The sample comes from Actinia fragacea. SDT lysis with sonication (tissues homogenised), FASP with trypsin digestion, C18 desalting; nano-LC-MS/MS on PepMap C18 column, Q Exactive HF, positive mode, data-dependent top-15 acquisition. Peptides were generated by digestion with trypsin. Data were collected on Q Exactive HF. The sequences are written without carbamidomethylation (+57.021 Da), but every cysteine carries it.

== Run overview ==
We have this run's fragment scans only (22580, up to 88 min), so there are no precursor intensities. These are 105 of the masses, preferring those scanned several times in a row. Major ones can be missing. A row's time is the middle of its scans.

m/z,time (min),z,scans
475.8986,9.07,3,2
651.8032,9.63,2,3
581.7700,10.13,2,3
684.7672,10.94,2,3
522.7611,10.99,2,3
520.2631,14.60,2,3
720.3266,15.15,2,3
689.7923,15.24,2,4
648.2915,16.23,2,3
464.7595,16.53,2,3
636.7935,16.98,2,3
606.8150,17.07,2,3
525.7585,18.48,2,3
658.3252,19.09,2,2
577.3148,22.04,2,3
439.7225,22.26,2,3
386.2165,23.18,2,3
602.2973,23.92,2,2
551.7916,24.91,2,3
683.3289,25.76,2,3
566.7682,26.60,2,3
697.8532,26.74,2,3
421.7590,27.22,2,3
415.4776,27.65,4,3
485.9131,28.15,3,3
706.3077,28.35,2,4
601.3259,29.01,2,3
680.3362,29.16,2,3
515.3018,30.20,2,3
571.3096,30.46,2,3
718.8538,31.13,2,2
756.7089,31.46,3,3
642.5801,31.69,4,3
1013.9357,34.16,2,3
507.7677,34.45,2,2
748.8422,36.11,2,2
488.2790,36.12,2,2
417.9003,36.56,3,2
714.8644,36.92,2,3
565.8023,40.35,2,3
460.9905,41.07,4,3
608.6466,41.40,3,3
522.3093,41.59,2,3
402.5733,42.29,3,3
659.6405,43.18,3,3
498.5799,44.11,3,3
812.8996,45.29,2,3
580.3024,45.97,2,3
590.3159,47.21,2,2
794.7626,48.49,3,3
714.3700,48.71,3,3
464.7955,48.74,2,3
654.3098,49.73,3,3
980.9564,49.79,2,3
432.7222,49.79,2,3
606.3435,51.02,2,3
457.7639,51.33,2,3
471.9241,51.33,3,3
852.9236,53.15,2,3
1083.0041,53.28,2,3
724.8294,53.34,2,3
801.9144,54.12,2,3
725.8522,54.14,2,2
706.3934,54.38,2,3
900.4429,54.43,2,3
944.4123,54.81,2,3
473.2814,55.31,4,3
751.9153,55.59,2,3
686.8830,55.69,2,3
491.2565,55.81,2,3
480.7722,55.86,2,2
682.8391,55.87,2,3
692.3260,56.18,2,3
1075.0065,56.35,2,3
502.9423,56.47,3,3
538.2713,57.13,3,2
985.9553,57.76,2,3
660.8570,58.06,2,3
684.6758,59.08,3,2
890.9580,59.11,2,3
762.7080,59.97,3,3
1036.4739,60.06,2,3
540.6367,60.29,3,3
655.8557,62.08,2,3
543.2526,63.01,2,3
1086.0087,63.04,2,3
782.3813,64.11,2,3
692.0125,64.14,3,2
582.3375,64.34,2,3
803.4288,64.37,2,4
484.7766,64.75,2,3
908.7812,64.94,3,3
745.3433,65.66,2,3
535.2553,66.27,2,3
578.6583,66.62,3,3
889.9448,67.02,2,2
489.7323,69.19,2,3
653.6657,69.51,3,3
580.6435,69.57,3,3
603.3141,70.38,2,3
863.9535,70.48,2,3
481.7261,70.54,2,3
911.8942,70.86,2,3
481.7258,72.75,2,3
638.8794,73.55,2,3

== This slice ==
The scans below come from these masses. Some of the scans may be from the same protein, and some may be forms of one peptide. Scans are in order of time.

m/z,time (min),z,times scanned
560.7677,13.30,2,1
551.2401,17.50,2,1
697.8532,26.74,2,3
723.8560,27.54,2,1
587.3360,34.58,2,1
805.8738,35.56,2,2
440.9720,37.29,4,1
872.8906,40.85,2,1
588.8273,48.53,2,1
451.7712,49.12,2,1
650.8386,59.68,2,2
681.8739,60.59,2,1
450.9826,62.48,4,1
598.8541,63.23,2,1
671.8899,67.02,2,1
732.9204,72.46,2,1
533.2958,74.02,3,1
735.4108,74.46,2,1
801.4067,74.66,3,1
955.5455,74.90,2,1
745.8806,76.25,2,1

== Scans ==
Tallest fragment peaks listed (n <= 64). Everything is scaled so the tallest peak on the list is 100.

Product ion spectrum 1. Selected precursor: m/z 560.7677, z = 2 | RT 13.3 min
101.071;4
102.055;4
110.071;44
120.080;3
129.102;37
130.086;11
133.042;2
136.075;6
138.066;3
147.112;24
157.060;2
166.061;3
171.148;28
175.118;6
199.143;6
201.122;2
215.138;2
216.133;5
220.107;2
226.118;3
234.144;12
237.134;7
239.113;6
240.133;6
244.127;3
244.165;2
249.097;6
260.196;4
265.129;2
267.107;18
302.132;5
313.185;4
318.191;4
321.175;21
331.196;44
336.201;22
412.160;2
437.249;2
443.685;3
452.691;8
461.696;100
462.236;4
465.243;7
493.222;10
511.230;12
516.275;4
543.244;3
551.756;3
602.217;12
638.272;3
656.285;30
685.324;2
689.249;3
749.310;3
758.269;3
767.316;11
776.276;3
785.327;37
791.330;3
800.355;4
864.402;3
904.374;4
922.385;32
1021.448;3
Fragment assignments: y1 +K (147.112) | y2 +S (234.144) | y3 +S (321.175) | y5 +GD (493.222) | y6 +Y (656.285) | y7 +E (785.327) | y8 +H (922.385) | y8^2 (461.696) | y9 +V (1021.448) | y9^2 (511.230) | b2 +VV (199.143) | b3 +H (336.201) | b4 +E (465.243) | b6 +YG (685.324) | b7 +D (800.355) | y1-18 (129.102) | y1-17 (130.086) | y2-18 (216.133) | y6-18 (638.272) | y7-18 (767.316) | y8-18 (904.374) | y8-18^2 (452.691) | b3-18 (318.191) | a2 (171.148) | a4 (437.249) | prec-18^2 (551.756) | internal VH (237.134) | internal HE-28 (239.113) | internal HE-18 (249.097) | internal HE (267.107) | Imm-E (102.055) | Imm-H (110.071) | Imm-Y (136.075)
Proposed peptide: VVHEYGDSSK (0.99)
Protein: Uncharacterized protein LOC116307088 (LOC116307088, A0A6P8J0U0, Actinia tenebrosa)

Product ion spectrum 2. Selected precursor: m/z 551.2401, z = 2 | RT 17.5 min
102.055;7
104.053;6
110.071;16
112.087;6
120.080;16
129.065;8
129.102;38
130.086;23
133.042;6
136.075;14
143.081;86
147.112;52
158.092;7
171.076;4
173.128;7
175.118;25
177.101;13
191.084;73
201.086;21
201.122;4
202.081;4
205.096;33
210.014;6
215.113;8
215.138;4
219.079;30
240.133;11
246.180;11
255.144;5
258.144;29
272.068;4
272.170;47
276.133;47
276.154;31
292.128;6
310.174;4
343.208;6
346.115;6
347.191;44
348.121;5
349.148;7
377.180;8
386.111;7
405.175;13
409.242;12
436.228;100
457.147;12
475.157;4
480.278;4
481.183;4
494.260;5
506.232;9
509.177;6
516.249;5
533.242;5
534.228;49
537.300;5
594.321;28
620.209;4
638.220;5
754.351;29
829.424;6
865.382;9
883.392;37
Fragment assignments: y1 +K (147.112) | y2 +V (246.180) | y3 +Y (409.242) | y4 +A (480.278) | y5 +G (537.300) | y6 +G (594.321) | y7 +C (754.351) | y8 +E (883.392) | b2 +SM (219.079) | b3 +E (348.121) | y1-18 (129.102) | y1-17 (130.086) | y8-18 (865.382) | a2 (191.084) | internal GAY (292.128) | internal CGGA (346.115) | internal GGAY (349.148) | Imm-E (102.055) | Imm-M (104.053) | Imm-C(cam) (133.042) | Imm-Y (136.075)
Proposed peptide: SMECGGAYVK (0.99)
Protein: Calnexin-like (LOC116292589, A0A6P8HHA9, Actinia tenebrosa)

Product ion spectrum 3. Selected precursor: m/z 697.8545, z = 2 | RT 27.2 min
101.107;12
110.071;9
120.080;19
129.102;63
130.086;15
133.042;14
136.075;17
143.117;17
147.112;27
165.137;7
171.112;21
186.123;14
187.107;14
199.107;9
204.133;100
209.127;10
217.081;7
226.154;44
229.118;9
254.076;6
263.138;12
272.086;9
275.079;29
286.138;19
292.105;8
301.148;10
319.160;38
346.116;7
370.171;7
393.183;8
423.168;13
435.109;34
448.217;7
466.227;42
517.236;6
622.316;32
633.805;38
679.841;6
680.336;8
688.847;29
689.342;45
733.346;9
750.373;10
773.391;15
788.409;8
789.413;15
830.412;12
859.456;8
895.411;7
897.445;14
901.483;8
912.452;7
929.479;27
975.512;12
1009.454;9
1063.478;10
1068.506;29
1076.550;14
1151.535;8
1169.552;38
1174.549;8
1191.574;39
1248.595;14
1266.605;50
Fragment assignments: -
Proposed peptide: unidentified

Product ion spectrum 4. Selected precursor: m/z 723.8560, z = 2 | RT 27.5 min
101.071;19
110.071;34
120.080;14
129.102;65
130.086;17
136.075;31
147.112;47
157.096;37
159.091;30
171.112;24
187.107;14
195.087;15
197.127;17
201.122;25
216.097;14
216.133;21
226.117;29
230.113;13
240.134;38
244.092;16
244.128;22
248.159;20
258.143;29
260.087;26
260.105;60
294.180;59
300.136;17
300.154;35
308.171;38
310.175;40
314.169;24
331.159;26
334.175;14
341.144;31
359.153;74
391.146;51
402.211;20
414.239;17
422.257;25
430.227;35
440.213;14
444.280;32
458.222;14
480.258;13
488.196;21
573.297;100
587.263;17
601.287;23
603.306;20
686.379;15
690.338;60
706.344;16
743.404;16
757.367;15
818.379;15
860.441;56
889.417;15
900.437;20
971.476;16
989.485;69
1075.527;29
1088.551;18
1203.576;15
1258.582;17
Fragment assignments: y6 (603.306) | y7 +S (690.338) | y8^2 +I (402.211) | y9 +G (860.441) | y10 +E (989.485) | y11 +V (1088.551) | y12 +D (1203.576) | b2 +VG (157.096) | b3 +S (244.128) | b4 +D (359.153) | b5 +V (458.222) | b6 +E (587.263) | b8 +GI (757.367) | b13 (1258.582) | y2-18 (171.112) | y10-18 (971.476) | b3-18 (226.117) | b4-18 (341.144) | b5-18 (440.213) | a2 (129.102) | a3 (216.133) | a4 (331.159) | a5 (430.227) | internal GIS-18 (240.134) | internal GIS (258.143) | internal GSD (260.087) | internal EGI (300.154)
Proposed peptide: VGSDVEGISKGDNVA (0.99)
Protein: Uncharacterized protein LOC116307088 (LOC116307088, A0A6P8J0U0, Actinia tenebrosa)

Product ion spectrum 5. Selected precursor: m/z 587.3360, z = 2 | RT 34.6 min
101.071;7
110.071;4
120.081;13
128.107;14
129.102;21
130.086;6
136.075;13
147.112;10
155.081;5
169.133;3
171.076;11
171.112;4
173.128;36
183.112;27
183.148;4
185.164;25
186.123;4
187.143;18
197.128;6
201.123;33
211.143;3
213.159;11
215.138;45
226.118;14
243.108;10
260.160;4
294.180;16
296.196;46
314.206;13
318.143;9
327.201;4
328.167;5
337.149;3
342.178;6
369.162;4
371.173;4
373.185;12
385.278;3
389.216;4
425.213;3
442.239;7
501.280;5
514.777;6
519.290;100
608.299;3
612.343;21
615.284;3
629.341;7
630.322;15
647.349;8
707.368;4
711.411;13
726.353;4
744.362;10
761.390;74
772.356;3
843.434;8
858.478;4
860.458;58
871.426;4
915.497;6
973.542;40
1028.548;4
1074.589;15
Fragment assignments: y1 +K (147.112) | y2 +F (294.180) | y4 +PQ (519.290) | y5 +Q (647.349) | y6 +N (761.390) | y7 +V (860.458) | y8 +L (973.542) | y9 +T (1074.589) | b2 +VT (201.123) | b3 +L (314.206) | y1-18 (129.102) | y1-17 (130.086) | y4-18 (501.280) | y5-17 (630.322) | y6-17 (744.362) | y7-17 (843.434) | b2-18 (183.112) | b3-18 (296.196) | a2 (173.128) | internal LV-28 (185.164) | internal TL-28 (187.143) | internal TL-18 (197.128) | internal LV (213.159) | internal TL (215.138) | internal QP (226.118) | internal NQ (243.108) | internal LVN (327.201) | internal VNQ (342.178) | internal PQF (373.185) | Imm-Q (101.071) | Imm-F (120.081)
Proposed peptide: VTLVNQPQFK (0.99)
Protein: Elongation factor 1-gamma (LOC116295945, A0A6P8HTP2, Actinia tenebrosa)

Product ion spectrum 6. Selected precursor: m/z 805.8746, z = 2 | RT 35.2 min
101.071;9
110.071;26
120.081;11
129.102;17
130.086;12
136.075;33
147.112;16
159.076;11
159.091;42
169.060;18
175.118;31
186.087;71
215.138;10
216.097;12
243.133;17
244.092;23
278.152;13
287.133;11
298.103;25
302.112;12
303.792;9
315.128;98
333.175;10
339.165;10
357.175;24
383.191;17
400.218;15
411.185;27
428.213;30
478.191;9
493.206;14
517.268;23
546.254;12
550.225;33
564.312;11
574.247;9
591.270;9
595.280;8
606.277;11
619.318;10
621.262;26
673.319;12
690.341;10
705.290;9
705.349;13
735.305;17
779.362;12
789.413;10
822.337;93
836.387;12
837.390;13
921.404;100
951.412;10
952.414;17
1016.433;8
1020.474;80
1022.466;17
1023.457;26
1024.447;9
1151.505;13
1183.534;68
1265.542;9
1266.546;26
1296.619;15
Fragment assignments: y1 +K (147.112) | y3 +AD (333.175) | y4 +C (493.206) | y5 +G (550.225) | y6 +A (621.262) | y7 +N (735.305) | y8 +S (822.337) | y9 +V (921.404) | y10 +V (1020.474) | y11 +Y (1183.534) | y12 +L (1296.619) | b2 +AN (186.087) | b3 +E (315.128) | b4 +L (428.213) | b5 +Y (591.270) | b6 +V (690.341) | b7 +V (789.413) | y1-18 (129.102) | y1-17 (130.086) | b2-17 (169.060) | b3-17 (298.103) | b4-17 (411.185) | b5-17 (574.247) | b6-17 (673.319) | a3 (287.133) | a4 (400.218) | internal EL-28 (215.138) | internal NE-28 (216.097) | internal EL (243.133) | internal NE (244.092) | internal NEL-18 (339.165) | internal NEL (357.175) | Imm-Y (136.075)
Proposed peptide: ANELYVVSNAGCADK (0.99)
Protein: Aminomethyltransferase (LOC116301410, A0A6P8IHP3, Actinia tenebrosa)

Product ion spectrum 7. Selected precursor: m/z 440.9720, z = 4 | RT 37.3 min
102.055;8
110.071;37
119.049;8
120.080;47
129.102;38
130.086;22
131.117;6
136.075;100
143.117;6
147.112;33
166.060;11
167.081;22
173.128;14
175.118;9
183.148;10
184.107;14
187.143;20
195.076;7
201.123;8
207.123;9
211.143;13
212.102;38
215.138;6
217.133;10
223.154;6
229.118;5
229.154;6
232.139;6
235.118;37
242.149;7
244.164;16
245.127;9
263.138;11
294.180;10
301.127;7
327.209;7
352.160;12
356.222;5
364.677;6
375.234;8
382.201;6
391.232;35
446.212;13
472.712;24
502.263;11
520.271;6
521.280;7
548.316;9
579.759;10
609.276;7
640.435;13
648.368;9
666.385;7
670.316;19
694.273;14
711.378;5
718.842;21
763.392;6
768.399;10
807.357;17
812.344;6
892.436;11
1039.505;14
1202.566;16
Fragment assignments: y1 +K (147.112) | y2 +F (294.180) | y3 +P (391.232) | y4 +E (520.271) | y5 +K (648.368) | y6 +D (763.392) | y6^2 (382.201) | y7 +E (892.436) | y8 +F (1039.505) | y9 +Y (1202.566) | y10^2 +H (670.316) | y11^2 +P (718.842) | b2 +IP (211.143) | y1-18 (129.102) | y1-17 (130.086) | y4-18 (502.263) | a2 (183.148) | internal PN-28 (184.107) | internal PH-28 (207.123) | internal PN (212.102) | internal PF-28 (217.133) | internal PH (235.118) | internal PF (245.127) | internal HY (301.127) | internal PNPH (446.212) | internal PNPHY (609.276) | Imm-E (102.055) | Imm-H (110.071) | Imm-F (120.080) | Imm-Y (136.075)
Proposed peptide: IPNPHYFEDKEPFK (0.99)
Protein: Calnexin-like (LOC116292589, A0A6P8HHA9, Actinia tenebrosa)

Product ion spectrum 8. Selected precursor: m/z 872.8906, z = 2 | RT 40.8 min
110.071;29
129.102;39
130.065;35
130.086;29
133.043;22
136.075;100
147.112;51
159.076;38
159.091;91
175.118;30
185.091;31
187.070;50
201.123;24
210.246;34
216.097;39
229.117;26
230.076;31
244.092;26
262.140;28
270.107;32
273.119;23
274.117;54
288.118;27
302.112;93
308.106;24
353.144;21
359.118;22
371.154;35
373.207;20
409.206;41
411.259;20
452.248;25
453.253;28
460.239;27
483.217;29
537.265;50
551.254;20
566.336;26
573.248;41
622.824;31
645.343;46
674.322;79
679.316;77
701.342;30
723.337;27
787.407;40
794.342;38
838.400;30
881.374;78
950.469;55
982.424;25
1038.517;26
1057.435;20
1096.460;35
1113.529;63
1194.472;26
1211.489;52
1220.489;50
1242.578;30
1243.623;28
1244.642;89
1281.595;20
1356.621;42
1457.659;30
Fragment assignments: y1 +K (147.112) | y2 +D (262.140) | y3 +F (409.206) | y4 +Q (537.265) | y5 +H (674.322) | y6 +L (787.407) | y7 +Y (950.469) | y8 +Y (1113.529) | y9 +E (1242.578) | y10 +N (1356.621) | y11 +T (1457.659) | b2 +DA (187.070) | b3 +T (288.118) | y1-18 (129.102) | y1-17 (130.086) | b3-18 (270.107) | b4-18 (371.154) | a2 (159.076) | Imm-H (110.071) | Imm-Y (136.075)
Proposed peptide: DATTNEYYLHQFDK (0.99)
Protein: Neutral and basic amino acid transport protein rBAT-like (LOC116304662, A0A6P8ITS1, Actinia tenebrosa)

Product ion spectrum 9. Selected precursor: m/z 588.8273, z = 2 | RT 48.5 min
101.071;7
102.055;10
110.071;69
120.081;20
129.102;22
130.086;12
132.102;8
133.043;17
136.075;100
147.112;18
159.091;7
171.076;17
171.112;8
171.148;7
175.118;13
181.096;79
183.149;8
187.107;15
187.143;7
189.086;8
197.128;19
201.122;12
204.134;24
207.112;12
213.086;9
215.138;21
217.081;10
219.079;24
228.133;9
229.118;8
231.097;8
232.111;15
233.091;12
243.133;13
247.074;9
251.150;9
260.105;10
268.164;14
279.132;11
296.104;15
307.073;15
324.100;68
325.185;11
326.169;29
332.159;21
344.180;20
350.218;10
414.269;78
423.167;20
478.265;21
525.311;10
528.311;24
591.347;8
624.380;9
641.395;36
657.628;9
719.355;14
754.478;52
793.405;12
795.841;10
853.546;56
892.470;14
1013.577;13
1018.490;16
Fragment assignments: y1 +K (147.112) | y2 +G (204.134) | y4 +PI (414.269) | y5 +N (528.311) | y6 +L (641.395) | y7 +I (754.478) | y8 +V (853.546) | y9 +C (1013.577) | b2 +YC (324.100) | b3 +V (423.167) | y1-18 (129.102) | y1-17 (130.086) | y2-17 (187.107) | a2 (296.104) | internal IG (171.112) | internal LN (228.133) | internal CV-28 (232.111) | internal CV (260.105) | internal PIG (268.164) | internal LNP (325.185) | Imm-C(cam) (133.043) | Imm-Y (136.075)
Proposed peptide: YCVILNPIGK (0.99)
Protein: Major vault protein (LOC116290889, A0A6P8HMK9, Actinia tenebrosa)

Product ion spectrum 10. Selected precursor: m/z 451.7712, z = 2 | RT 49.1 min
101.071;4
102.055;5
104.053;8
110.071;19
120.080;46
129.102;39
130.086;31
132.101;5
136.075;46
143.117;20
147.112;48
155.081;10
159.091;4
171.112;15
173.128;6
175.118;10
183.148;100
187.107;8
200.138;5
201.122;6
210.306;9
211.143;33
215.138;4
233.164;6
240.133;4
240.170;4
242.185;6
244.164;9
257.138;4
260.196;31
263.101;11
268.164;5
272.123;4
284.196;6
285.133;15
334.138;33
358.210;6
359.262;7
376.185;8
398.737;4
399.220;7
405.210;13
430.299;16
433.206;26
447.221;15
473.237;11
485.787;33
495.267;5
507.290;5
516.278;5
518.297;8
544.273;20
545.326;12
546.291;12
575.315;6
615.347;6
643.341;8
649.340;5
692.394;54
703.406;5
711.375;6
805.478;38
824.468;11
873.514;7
Fragment assignments: y1 +K (147.112) | y2 +L (260.196) | y3 +V (359.262) | y5 +GE (545.326) | y6 +F (692.394) | b2 +LP (211.143) | b3 +F (358.210) | b5 +GE (544.273) | b6 +V (643.341) | y1-18 (129.102) | y1-17 (130.086) | y2-18 (242.185) | a2 (183.148) | a5 (516.278) | a6 (615.347) | internal FGE (334.138) | internal GEVL (399.220) | internal FGEV (433.206) | Imm-E (102.055) | Imm-F (120.080)
Proposed peptide: LPFGEVLK (0.45) / LFPGEVLK (0.30)

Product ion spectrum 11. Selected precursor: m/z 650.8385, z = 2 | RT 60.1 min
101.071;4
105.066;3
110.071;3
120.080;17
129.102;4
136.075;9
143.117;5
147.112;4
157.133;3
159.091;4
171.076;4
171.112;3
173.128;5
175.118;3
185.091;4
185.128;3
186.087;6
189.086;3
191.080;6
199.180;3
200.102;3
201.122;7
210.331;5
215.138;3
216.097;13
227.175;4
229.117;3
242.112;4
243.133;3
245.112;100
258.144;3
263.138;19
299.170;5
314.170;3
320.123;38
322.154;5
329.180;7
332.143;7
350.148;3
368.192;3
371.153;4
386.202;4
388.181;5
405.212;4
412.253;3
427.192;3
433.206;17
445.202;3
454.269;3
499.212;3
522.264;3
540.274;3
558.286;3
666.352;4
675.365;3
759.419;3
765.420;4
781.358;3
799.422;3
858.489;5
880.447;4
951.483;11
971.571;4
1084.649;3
Fragment assignments: y2 +PE (245.112) | y3 +S (332.143) | b2 +ST (189.086) | b4 +AQ (388.181) | b5 +G (445.202) | b6 +L (558.286) | b9 +IGA (799.422) | b2-18 (171.076) | b3-18 (242.112) | b4-17 (371.153) | b5-18 (427.192) | b6-18 (540.274) | internal LGS (258.144) | internal QGL (299.170) | internal ALGS (329.180) | internal QGLI (412.253) | Imm-Q (101.071)
Proposed peptide: STAQGLIGALGSPE (0.99)
Protein: Major vault protein (LOC116290889, A0A6P8HMK9, Actinia tenebrosa)

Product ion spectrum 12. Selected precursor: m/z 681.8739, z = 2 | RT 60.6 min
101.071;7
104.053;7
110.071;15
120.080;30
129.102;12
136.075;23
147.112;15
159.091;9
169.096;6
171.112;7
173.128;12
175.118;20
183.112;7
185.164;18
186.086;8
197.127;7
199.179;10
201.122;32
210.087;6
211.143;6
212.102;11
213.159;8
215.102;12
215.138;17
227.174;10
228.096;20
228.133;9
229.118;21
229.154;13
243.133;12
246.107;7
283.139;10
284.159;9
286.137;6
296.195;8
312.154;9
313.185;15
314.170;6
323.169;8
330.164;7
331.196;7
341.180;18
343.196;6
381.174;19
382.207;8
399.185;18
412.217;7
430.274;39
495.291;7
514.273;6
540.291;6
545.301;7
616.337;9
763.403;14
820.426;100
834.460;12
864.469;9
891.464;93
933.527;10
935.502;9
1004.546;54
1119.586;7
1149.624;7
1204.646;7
Fragment assignments: y1 +R (175.118) | y4 +GVV (430.274) | y5 +D (545.301) | y6 +A (616.337) | y7 +F (763.403) | y7^2 (382.207) | y8 +G (820.426) | y9 +A (891.464) | y10 +L (1004.546) | b3 +GTS (246.107) | b3-18 (228.096) | b4-18 (341.180) | internal SI-28 (173.128) | internal SI-18 (183.112) | internal IL-28 (199.179) | internal SI (201.122) | internal IL (227.174) | Imm-F (120.080)
Proposed peptide: GTSILAGFADGVVR (0.99)
Protein: Cilia- and flagella-associated protein 44 (LOC116291641, A0A6P8HPX1, Actinia tenebrosa)

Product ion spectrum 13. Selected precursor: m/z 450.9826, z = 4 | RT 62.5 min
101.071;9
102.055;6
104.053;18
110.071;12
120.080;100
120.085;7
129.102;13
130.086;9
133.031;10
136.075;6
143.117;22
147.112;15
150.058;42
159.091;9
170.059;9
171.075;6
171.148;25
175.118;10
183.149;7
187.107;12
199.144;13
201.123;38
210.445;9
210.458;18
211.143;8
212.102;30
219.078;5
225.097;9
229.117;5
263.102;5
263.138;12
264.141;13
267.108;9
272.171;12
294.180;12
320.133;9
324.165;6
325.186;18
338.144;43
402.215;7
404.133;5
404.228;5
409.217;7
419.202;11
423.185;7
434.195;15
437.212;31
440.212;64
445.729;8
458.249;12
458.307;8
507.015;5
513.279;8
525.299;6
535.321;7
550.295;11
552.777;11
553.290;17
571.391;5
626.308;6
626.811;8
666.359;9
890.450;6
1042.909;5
Fragment assignments: y1 +K (147.112) | y2 +F (294.180) | y4 +LQ (535.321) | y5 +M (666.359) | y6^2 +H (402.215) | y7 +S (890.450) | y7^2 (445.729) | y9^2 +DV (552.777) | y10^2 +F (626.308) | b2 +EH (267.108) | b3 +A (338.144) | b4 +V (437.212) | b5 +I (550.295) | y1-18 (129.102) | y1-17 (130.086) | y3-18 (404.228) | b3-18 (320.133) | b4-18 (419.202) | a1 (102.055) | a4 (409.217) | internal VSH (324.165) | Imm-Q (101.071) | Imm-M (104.053) | Imm-H (110.071) | Imm-F (120.080) | y10^2+i (626.811)
Proposed peptide: EHAVIFDVSHMLQFK (0.99)
Protein: Aminomethyltransferase (LOC116301410, A0A6P8IHP3, Actinia tenebrosa)

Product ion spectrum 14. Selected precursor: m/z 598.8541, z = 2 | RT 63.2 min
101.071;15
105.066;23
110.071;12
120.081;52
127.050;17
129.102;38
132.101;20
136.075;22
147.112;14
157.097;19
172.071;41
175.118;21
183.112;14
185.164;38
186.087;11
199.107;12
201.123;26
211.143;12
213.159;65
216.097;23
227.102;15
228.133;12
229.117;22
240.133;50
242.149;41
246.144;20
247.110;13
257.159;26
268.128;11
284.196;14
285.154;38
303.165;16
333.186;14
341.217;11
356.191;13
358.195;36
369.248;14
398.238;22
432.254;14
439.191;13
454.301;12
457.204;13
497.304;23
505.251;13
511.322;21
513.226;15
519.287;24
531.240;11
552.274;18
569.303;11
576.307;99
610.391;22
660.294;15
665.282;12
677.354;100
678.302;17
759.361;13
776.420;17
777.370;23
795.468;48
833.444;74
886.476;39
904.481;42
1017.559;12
Fragment assignments: y1 +L (132.101) | y2 +N (246.144) | y3 +G (303.165) | b2 +VL (213.159) | b4 +IQ (454.301) | b5 +G (511.322) | b6 +V (610.391) | b9 +AGG (795.468) | y2-18 (228.133) | y2-17 (229.117) | y3-18 (285.154) | a2 (185.164) | Imm-Q (101.071)
Proposed peptide: VLIQGVAGGVGNL (0.99)
Protein: Uncharacterized protein LOC116307088 (LOC116307088, A0A6P8J0U0, Actinia tenebrosa)

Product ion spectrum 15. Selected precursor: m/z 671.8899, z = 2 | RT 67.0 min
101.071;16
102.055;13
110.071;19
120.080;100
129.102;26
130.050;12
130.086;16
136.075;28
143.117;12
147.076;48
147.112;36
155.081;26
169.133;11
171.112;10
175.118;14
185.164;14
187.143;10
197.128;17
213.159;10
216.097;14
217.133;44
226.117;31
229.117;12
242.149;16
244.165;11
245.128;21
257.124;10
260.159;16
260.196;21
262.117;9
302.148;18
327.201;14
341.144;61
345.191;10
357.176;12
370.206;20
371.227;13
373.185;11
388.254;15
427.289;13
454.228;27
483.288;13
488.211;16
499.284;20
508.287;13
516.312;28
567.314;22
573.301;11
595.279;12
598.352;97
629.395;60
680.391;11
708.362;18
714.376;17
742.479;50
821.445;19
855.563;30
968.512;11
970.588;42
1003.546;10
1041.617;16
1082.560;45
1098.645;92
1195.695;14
Fragment assignments: y1 +K (147.112) | y2 +I (260.196) | y3 +Q (388.254) | y4 +Q (516.312) | y5 +L (629.395) | y6 +I (742.479) | y7 +I (855.563) | y8 +D (970.588) | y9 +A (1041.617) | y10 +G (1098.645) | y11 +P (1195.695) | y11^2 (598.352) | b2 +FP (245.128) | b3 +G (302.148) | b4 +A (373.185) | b5 +D (488.211) | b7 +II (714.376) | y1-18 (129.102) | y1-17 (130.086) | y3-17 (371.227) | y4-17 (499.284) | a2 (217.133) | a4 (345.191) | internal PG (155.081) | internal PGA (226.117) | internal DI (229.117) | internal LQ (242.149) | internal QQ (257.124) | internal PGAD (341.144) | internal GADI (357.176) | internal LQQ (370.206) | internal PGADI (454.228) | internal ILQQ (483.288) | internal PGADII (567.314) | Imm-Q (101.071) | Imm-F (120.080)
Proposed peptide: FPGADIILQQIK (0.99)
Protein: Aminomethyltransferase (LOC116301410, A0A6P8IHP3, Actinia tenebrosa)

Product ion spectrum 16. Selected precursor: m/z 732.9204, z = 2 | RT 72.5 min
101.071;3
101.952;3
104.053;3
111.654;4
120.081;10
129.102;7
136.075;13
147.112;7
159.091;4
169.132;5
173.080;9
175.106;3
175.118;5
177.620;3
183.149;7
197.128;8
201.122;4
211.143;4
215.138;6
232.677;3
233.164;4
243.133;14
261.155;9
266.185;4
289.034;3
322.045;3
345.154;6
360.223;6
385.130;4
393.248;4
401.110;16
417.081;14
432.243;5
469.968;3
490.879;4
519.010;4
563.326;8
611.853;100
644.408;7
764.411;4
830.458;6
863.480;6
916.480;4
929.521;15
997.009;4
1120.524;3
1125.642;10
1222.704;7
Fragment assignments: y1 +K (147.112) | y3 +GG (261.155) | y4 +V (360.223) | y8 (830.458) | y9 +V (929.521) | y11 +PV (1125.642) | y11^2 (563.326) | y12 +P (1222.704) | y12^2 (611.853) | b2 +EL (243.133) | b7 (764.411) | y1-18 (129.102) | a2 (215.138) | internal PV-28 (169.132) | internal LP-28 (183.149) | internal PV (197.128) | internal LP (211.143) | internal PPVV (393.248)
Proposed peptide: ELPPVVEELVVGGK (0.99)
Protein: Major vault protein (LOC116290889, A0A6P8HMK9, Actinia tenebrosa)

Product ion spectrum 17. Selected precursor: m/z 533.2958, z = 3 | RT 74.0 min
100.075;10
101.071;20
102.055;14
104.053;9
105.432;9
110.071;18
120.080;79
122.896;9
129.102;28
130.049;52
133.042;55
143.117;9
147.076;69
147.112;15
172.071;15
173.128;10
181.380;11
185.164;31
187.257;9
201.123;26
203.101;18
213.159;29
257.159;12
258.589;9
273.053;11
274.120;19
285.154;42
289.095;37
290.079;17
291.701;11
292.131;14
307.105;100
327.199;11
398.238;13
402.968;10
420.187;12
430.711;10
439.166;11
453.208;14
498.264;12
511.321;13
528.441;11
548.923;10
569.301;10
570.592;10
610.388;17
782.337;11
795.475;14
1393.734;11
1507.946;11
Relative to scan 14, the neutral mass is about 401.17 Da heavier. The peaks in common include that scan's b2, b5, b6 and b9.
Fragment assignments: y1 +Q (147.076) | y2 +C (307.105) | y3 +L (420.187) | b2 +VL (213.159) | b5 +IQG (511.321) | b6 +V (610.388) | b9 +AGG (795.475) | y1-17 (130.049) | y2-18 (289.095) | y2-17 (290.079) | a2 (185.164) | internal QGV (285.154) | internal IQGV (398.238) | Imm-Q (101.071) | Imm-C(cam) (133.042)
Proposed peptide: VLIQGVAGGVGNLLCQ (0.90)
Protein: Uncharacterized protein LOC116307088 (LOC116307088, A0A6P8J0U0, Actinia tenebrosa)

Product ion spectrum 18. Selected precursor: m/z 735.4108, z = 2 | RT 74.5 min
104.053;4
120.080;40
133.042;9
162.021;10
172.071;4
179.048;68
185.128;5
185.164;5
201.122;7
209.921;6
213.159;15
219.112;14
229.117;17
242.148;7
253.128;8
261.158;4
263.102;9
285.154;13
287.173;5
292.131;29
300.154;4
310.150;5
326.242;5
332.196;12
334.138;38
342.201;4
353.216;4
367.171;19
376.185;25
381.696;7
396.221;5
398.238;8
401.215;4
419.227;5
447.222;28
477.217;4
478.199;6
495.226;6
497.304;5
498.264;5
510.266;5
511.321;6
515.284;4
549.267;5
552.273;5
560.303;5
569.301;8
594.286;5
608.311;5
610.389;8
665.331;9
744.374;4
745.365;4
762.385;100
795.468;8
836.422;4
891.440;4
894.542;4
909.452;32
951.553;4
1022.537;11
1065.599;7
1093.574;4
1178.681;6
Compared with scan 17, the neutral mass is about 128.06 Da lighter. Recurring here: that scan's b2, b5, b6 and b9. Shifted by that mass: scan 17's y2 to 179.048 (y1 here), y3 to 292.131 (y2 here).
Fragment assignments: y1 +C (179.048) | y2 +L (292.131) | b2 +VL (213.159) | b3 +I (326.242) | b5 +QG (511.321) | b6 +V (610.389) | b9 +AGG (795.468) | b10 +V (894.542) | b11 +G (951.553) | b12 +N (1065.599) | b13 +L (1178.681) | a2 (185.164) | internal QGV (285.154) | internal IQGV (398.238) | Imm-C(cam) (133.042)
Proposed peptide: VLIQGVAGGVGNLLC (0.99)
Protein: Uncharacterized protein LOC116307088 (LOC116307088, A0A6P8J0U0, Actinia tenebrosa)

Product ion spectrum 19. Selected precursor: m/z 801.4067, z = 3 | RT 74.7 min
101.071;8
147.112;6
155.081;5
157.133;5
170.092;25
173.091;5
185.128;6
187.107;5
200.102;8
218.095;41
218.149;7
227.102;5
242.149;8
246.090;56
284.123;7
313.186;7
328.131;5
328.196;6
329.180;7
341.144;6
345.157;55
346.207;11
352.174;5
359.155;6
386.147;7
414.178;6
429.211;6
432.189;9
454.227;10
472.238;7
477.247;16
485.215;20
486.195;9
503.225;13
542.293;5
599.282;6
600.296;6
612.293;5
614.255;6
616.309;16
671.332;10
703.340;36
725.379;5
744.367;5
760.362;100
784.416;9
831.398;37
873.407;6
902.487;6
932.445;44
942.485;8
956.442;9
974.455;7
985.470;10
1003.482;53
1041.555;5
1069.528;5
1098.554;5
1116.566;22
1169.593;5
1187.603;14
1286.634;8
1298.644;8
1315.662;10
Fragment assignments: y1 +K (147.112) | y2 +A (218.149) | y3 +Q (346.207) | y4 +M (477.247) | y6 +PE (703.340) | y6^2 (352.174) | y7 +G (760.362) | y8 +A (831.398) | y9 +T (932.445) | y10 +A (1003.482) | y11 +I (1116.566) | y12 +A (1187.603) | y13 +Q (1315.662) | b2 +NM (246.090) | b3 +V (345.157) | b4 +S (432.189) | b5 +A (503.225) | b6 +I (616.309) | b8 +GA (744.367) | b9 +E (873.407) | b10 +T (974.455) | b13 +IQA (1286.634) | y3-18 (328.196) | y3-17 (329.180) | y10-18 (985.470) | y11-18 (1098.554) | y12-18 (1169.593) | y13-17 (1298.644) | b3-17 (328.131) | b4-18 (414.178) | b5-18 (485.215) | b5-17 (486.195) | b6-17 (599.282) | b10-18 (956.442) | b11-18 (1069.528) | a2 (218.095) | internal GP (155.081) | internal AI-28 (157.133) | internal AT (173.091) | internal AI (185.128) | internal VS (187.107) | internal QA (200.102) | internal PE (227.102) | internal IQ (242.149) | internal GPE (284.123) | internal IQA (313.186) | internal GAET (359.155) | internal ETIQ (472.238) | Imm-Q (101.071)
Proposed peptide: NMVSAIGAETIQAIATAGPEMQAK (0.99)
Protein: Major vault protein (LOC116290889, A0A6P8HMK9, Actinia tenebrosa)

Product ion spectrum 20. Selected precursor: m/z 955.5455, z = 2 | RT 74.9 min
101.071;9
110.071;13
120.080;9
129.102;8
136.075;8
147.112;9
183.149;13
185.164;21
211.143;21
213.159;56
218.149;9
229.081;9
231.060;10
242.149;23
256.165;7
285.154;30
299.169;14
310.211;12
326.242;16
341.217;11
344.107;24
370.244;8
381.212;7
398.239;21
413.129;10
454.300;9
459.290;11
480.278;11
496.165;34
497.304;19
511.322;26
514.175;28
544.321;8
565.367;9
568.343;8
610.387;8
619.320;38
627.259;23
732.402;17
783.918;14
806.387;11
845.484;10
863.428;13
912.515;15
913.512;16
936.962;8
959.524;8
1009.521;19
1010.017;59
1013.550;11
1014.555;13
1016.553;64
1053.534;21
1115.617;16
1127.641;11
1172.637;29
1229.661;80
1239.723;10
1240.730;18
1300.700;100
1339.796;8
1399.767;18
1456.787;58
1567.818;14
Compared with scan 17, the neutral mass is about 312.21 Da heavier. Shared peaks include scan 17's b2, b5 and b6. Shifted by that mass: that scan's y1 to 459.290 (y4 here), y2 to 619.320 (y5 here), y3 to 732.402 (y6 here).
Fragment assignments: y1 +K (147.112) | y2 +A (218.149) | y4 +QL (459.290) | y5 +C (619.320) | y6 +L (732.402) | y7 +L (845.484) | y8 +N (959.524) | y9 +G (1016.553) | y10 +V (1115.617) | y11 +G (1172.637) | y12 +G (1229.661) | y13 +A (1300.700) | y14 +V (1399.767) | y15 +G (1456.787) | b2 +VL (213.159) | b3 +I (326.242) | b4 +Q (454.300) | b5 +G (511.322) | b6 +V (610.387) | y1-18 (129.102) | y16-17 (1567.818) | a2 (185.164) | internal IQ (242.149) | internal QGV (285.154) | internal IQG (299.169) | internal NLL (341.217) | internal IQGV (398.239) | Imm-Q (101.071)
Proposed peptide: VLIQGVAGGVGNLLCQLAK (0.99)
Protein: Uncharacterized protein LOC116307088 (LOC116307088, A0A6P8J0U0, Actinia tenebrosa)

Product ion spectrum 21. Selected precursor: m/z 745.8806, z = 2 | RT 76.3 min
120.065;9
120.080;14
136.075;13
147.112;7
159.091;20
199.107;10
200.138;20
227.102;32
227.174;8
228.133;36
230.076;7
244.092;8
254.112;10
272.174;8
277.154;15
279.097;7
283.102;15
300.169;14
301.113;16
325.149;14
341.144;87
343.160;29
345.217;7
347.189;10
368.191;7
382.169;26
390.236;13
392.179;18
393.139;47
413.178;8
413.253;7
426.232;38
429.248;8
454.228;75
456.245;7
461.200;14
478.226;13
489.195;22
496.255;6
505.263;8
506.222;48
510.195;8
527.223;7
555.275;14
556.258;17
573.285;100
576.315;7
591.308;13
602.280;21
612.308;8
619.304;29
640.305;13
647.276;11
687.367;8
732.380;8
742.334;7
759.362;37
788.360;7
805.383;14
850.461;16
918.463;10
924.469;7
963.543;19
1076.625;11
Fragment assignments: y1 +T (120.065) | y3 +NL (347.189) | y5 +PE (573.285) | y6 +W (759.362) | b2 +IN (228.133) | b3 +D (343.160) | b4 +Y (506.222) | b5 +L (619.304) | b6 +L (732.380) | b7 +W (918.463) | y5-18 (555.275) | y5-17 (556.258) | y6-17 (742.334) | b3-18 (325.149) | b4-17 (489.195) | b5-17 (602.280) | a2 (200.138) | a4 (478.226) | a5 (591.308) | internal PEN (341.144) | internal YLL (390.236) | internal DYL (392.179) | internal NDY (393.139) | internal WPE (413.178) | internal LLW (413.253) | internal PENL (454.228) | internal DYLL (505.263) | internal WPEN (527.223) | internal YLLW (576.315) | Imm-Y (136.075) | Imm-W (159.091)
Proposed peptide: INDYLLWPENLT (0.99)
Protein: Elongation factor 1-gamma (LOC116295945, A0A6P8HTP2, Actinia tenebrosa)

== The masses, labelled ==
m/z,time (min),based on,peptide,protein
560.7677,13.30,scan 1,VVHEYGDSSK,Uncharacterized protein LOC116307088 (A0A6P8J0U0)
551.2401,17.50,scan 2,SMECGGAYVK,Calnexin-like (A0A6P8HHA9)
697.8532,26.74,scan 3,unlabelled,-
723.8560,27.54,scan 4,VGSDVEGISKGDNVA,Uncharacterized protein LOC116307088 (A0A6P8J0U0)
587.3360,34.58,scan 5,VTLVNQPQFK,Elongation factor 1-gamma (A0A6P8HTP2)
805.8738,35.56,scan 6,ANELYVVSNAGCADK,Aminomethyltransferase (A0A6P8IHP3)
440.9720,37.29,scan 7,IPNPHYFEDKEPFK,Calnexin-like (A0A6P8HHA9)
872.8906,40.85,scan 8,DATTNEYYLHQFDK,Neutral and basic amino acid transport protein rBAT-like (A0A6P8ITS1)
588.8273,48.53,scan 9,YCVILNPIGK,Major vault protein (A0A6P8HMK9)
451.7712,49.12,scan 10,LPFGEVLK (only a guess),-
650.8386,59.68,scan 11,STAQGLIGALGSPE,Major vault protein (A0A6P8HMK9)
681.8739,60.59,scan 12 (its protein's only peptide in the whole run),GTSILAGFADGVVR,Cilia- and flagella-associated protein 44 (A0A6P8HPX1) (rests on one peptide)
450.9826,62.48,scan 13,EHAVIFDVSHMLQFK,Aminomethyltransferase (A0A6P8IHP3)
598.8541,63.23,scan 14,VLIQGVAGGVGNL,Uncharacterized protein LOC116307088 (A0A6P8J0U0)
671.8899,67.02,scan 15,FPGADIILQQIK,Aminomethyltransferase (A0A6P8IHP3)
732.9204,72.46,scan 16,ELPPVVEELVVGGK,Major vault protein (A0A6P8HMK9)
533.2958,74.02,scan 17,VLIQGVAGGVGNLLCQ,Uncharacterized protein LOC116307088 (A0A6P8J0U0)
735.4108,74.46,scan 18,VLIQGVAGGVGNLLC,Uncharacterized protein LOC116307088 (A0A6P8J0U0)
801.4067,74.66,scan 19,NMVSAIGAETIQAIATAGPEMQAK,Major vault protein (A0A6P8HMK9)
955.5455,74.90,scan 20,VLIQGVAGGVGNLLCQLAK,Uncharacterized protein LOC116307088 (A0A6P8J0U0)
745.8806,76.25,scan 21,INDYLLWPENLT,Elongation factor 1-gamma (A0A6P8HTP2)

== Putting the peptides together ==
- Scans 1, 4, 14, 17, 18 and 20: 6 peptides of Uncharacterized protein LOC116307088 (LOC116307088, A0A6P8J0U0, Actinia tenebrosa). These scans cover residues 35-44, 102-116 and 174-192 of its 354 residues.
- Scans 2 and 7: 2 peptides of Calnexin-like (LOC116292589, A0A6P8HHA9, Actinia tenebrosa). These scans cover residues 173-182 and 417-430 of its 595 residues.
- Scans 5 and 21: 2 peptides of Elongation factor 1-gamma (LOC116295945, A0A6P8HTP2, Actinia tenebrosa). These scans cover residues 188-197 and 395-406 of its 419 residues.
- Scans 6, 13 and 15: 3 peptides of Aminomethyltransferase (LOC116301410, A0A6P8IHP3, Actinia tenebrosa). These scans cover residues 78-92, 140-154 and 307-318 of its 408 residues.
- Scans 9, 11, 16 and 19: 4 peptides of Major vault protein (LOC116290889, A0A6P8HMK9, Actinia tenebrosa). These scans cover residues 286-295, 446-459, 814-837 and 860-873 of its 873 residues.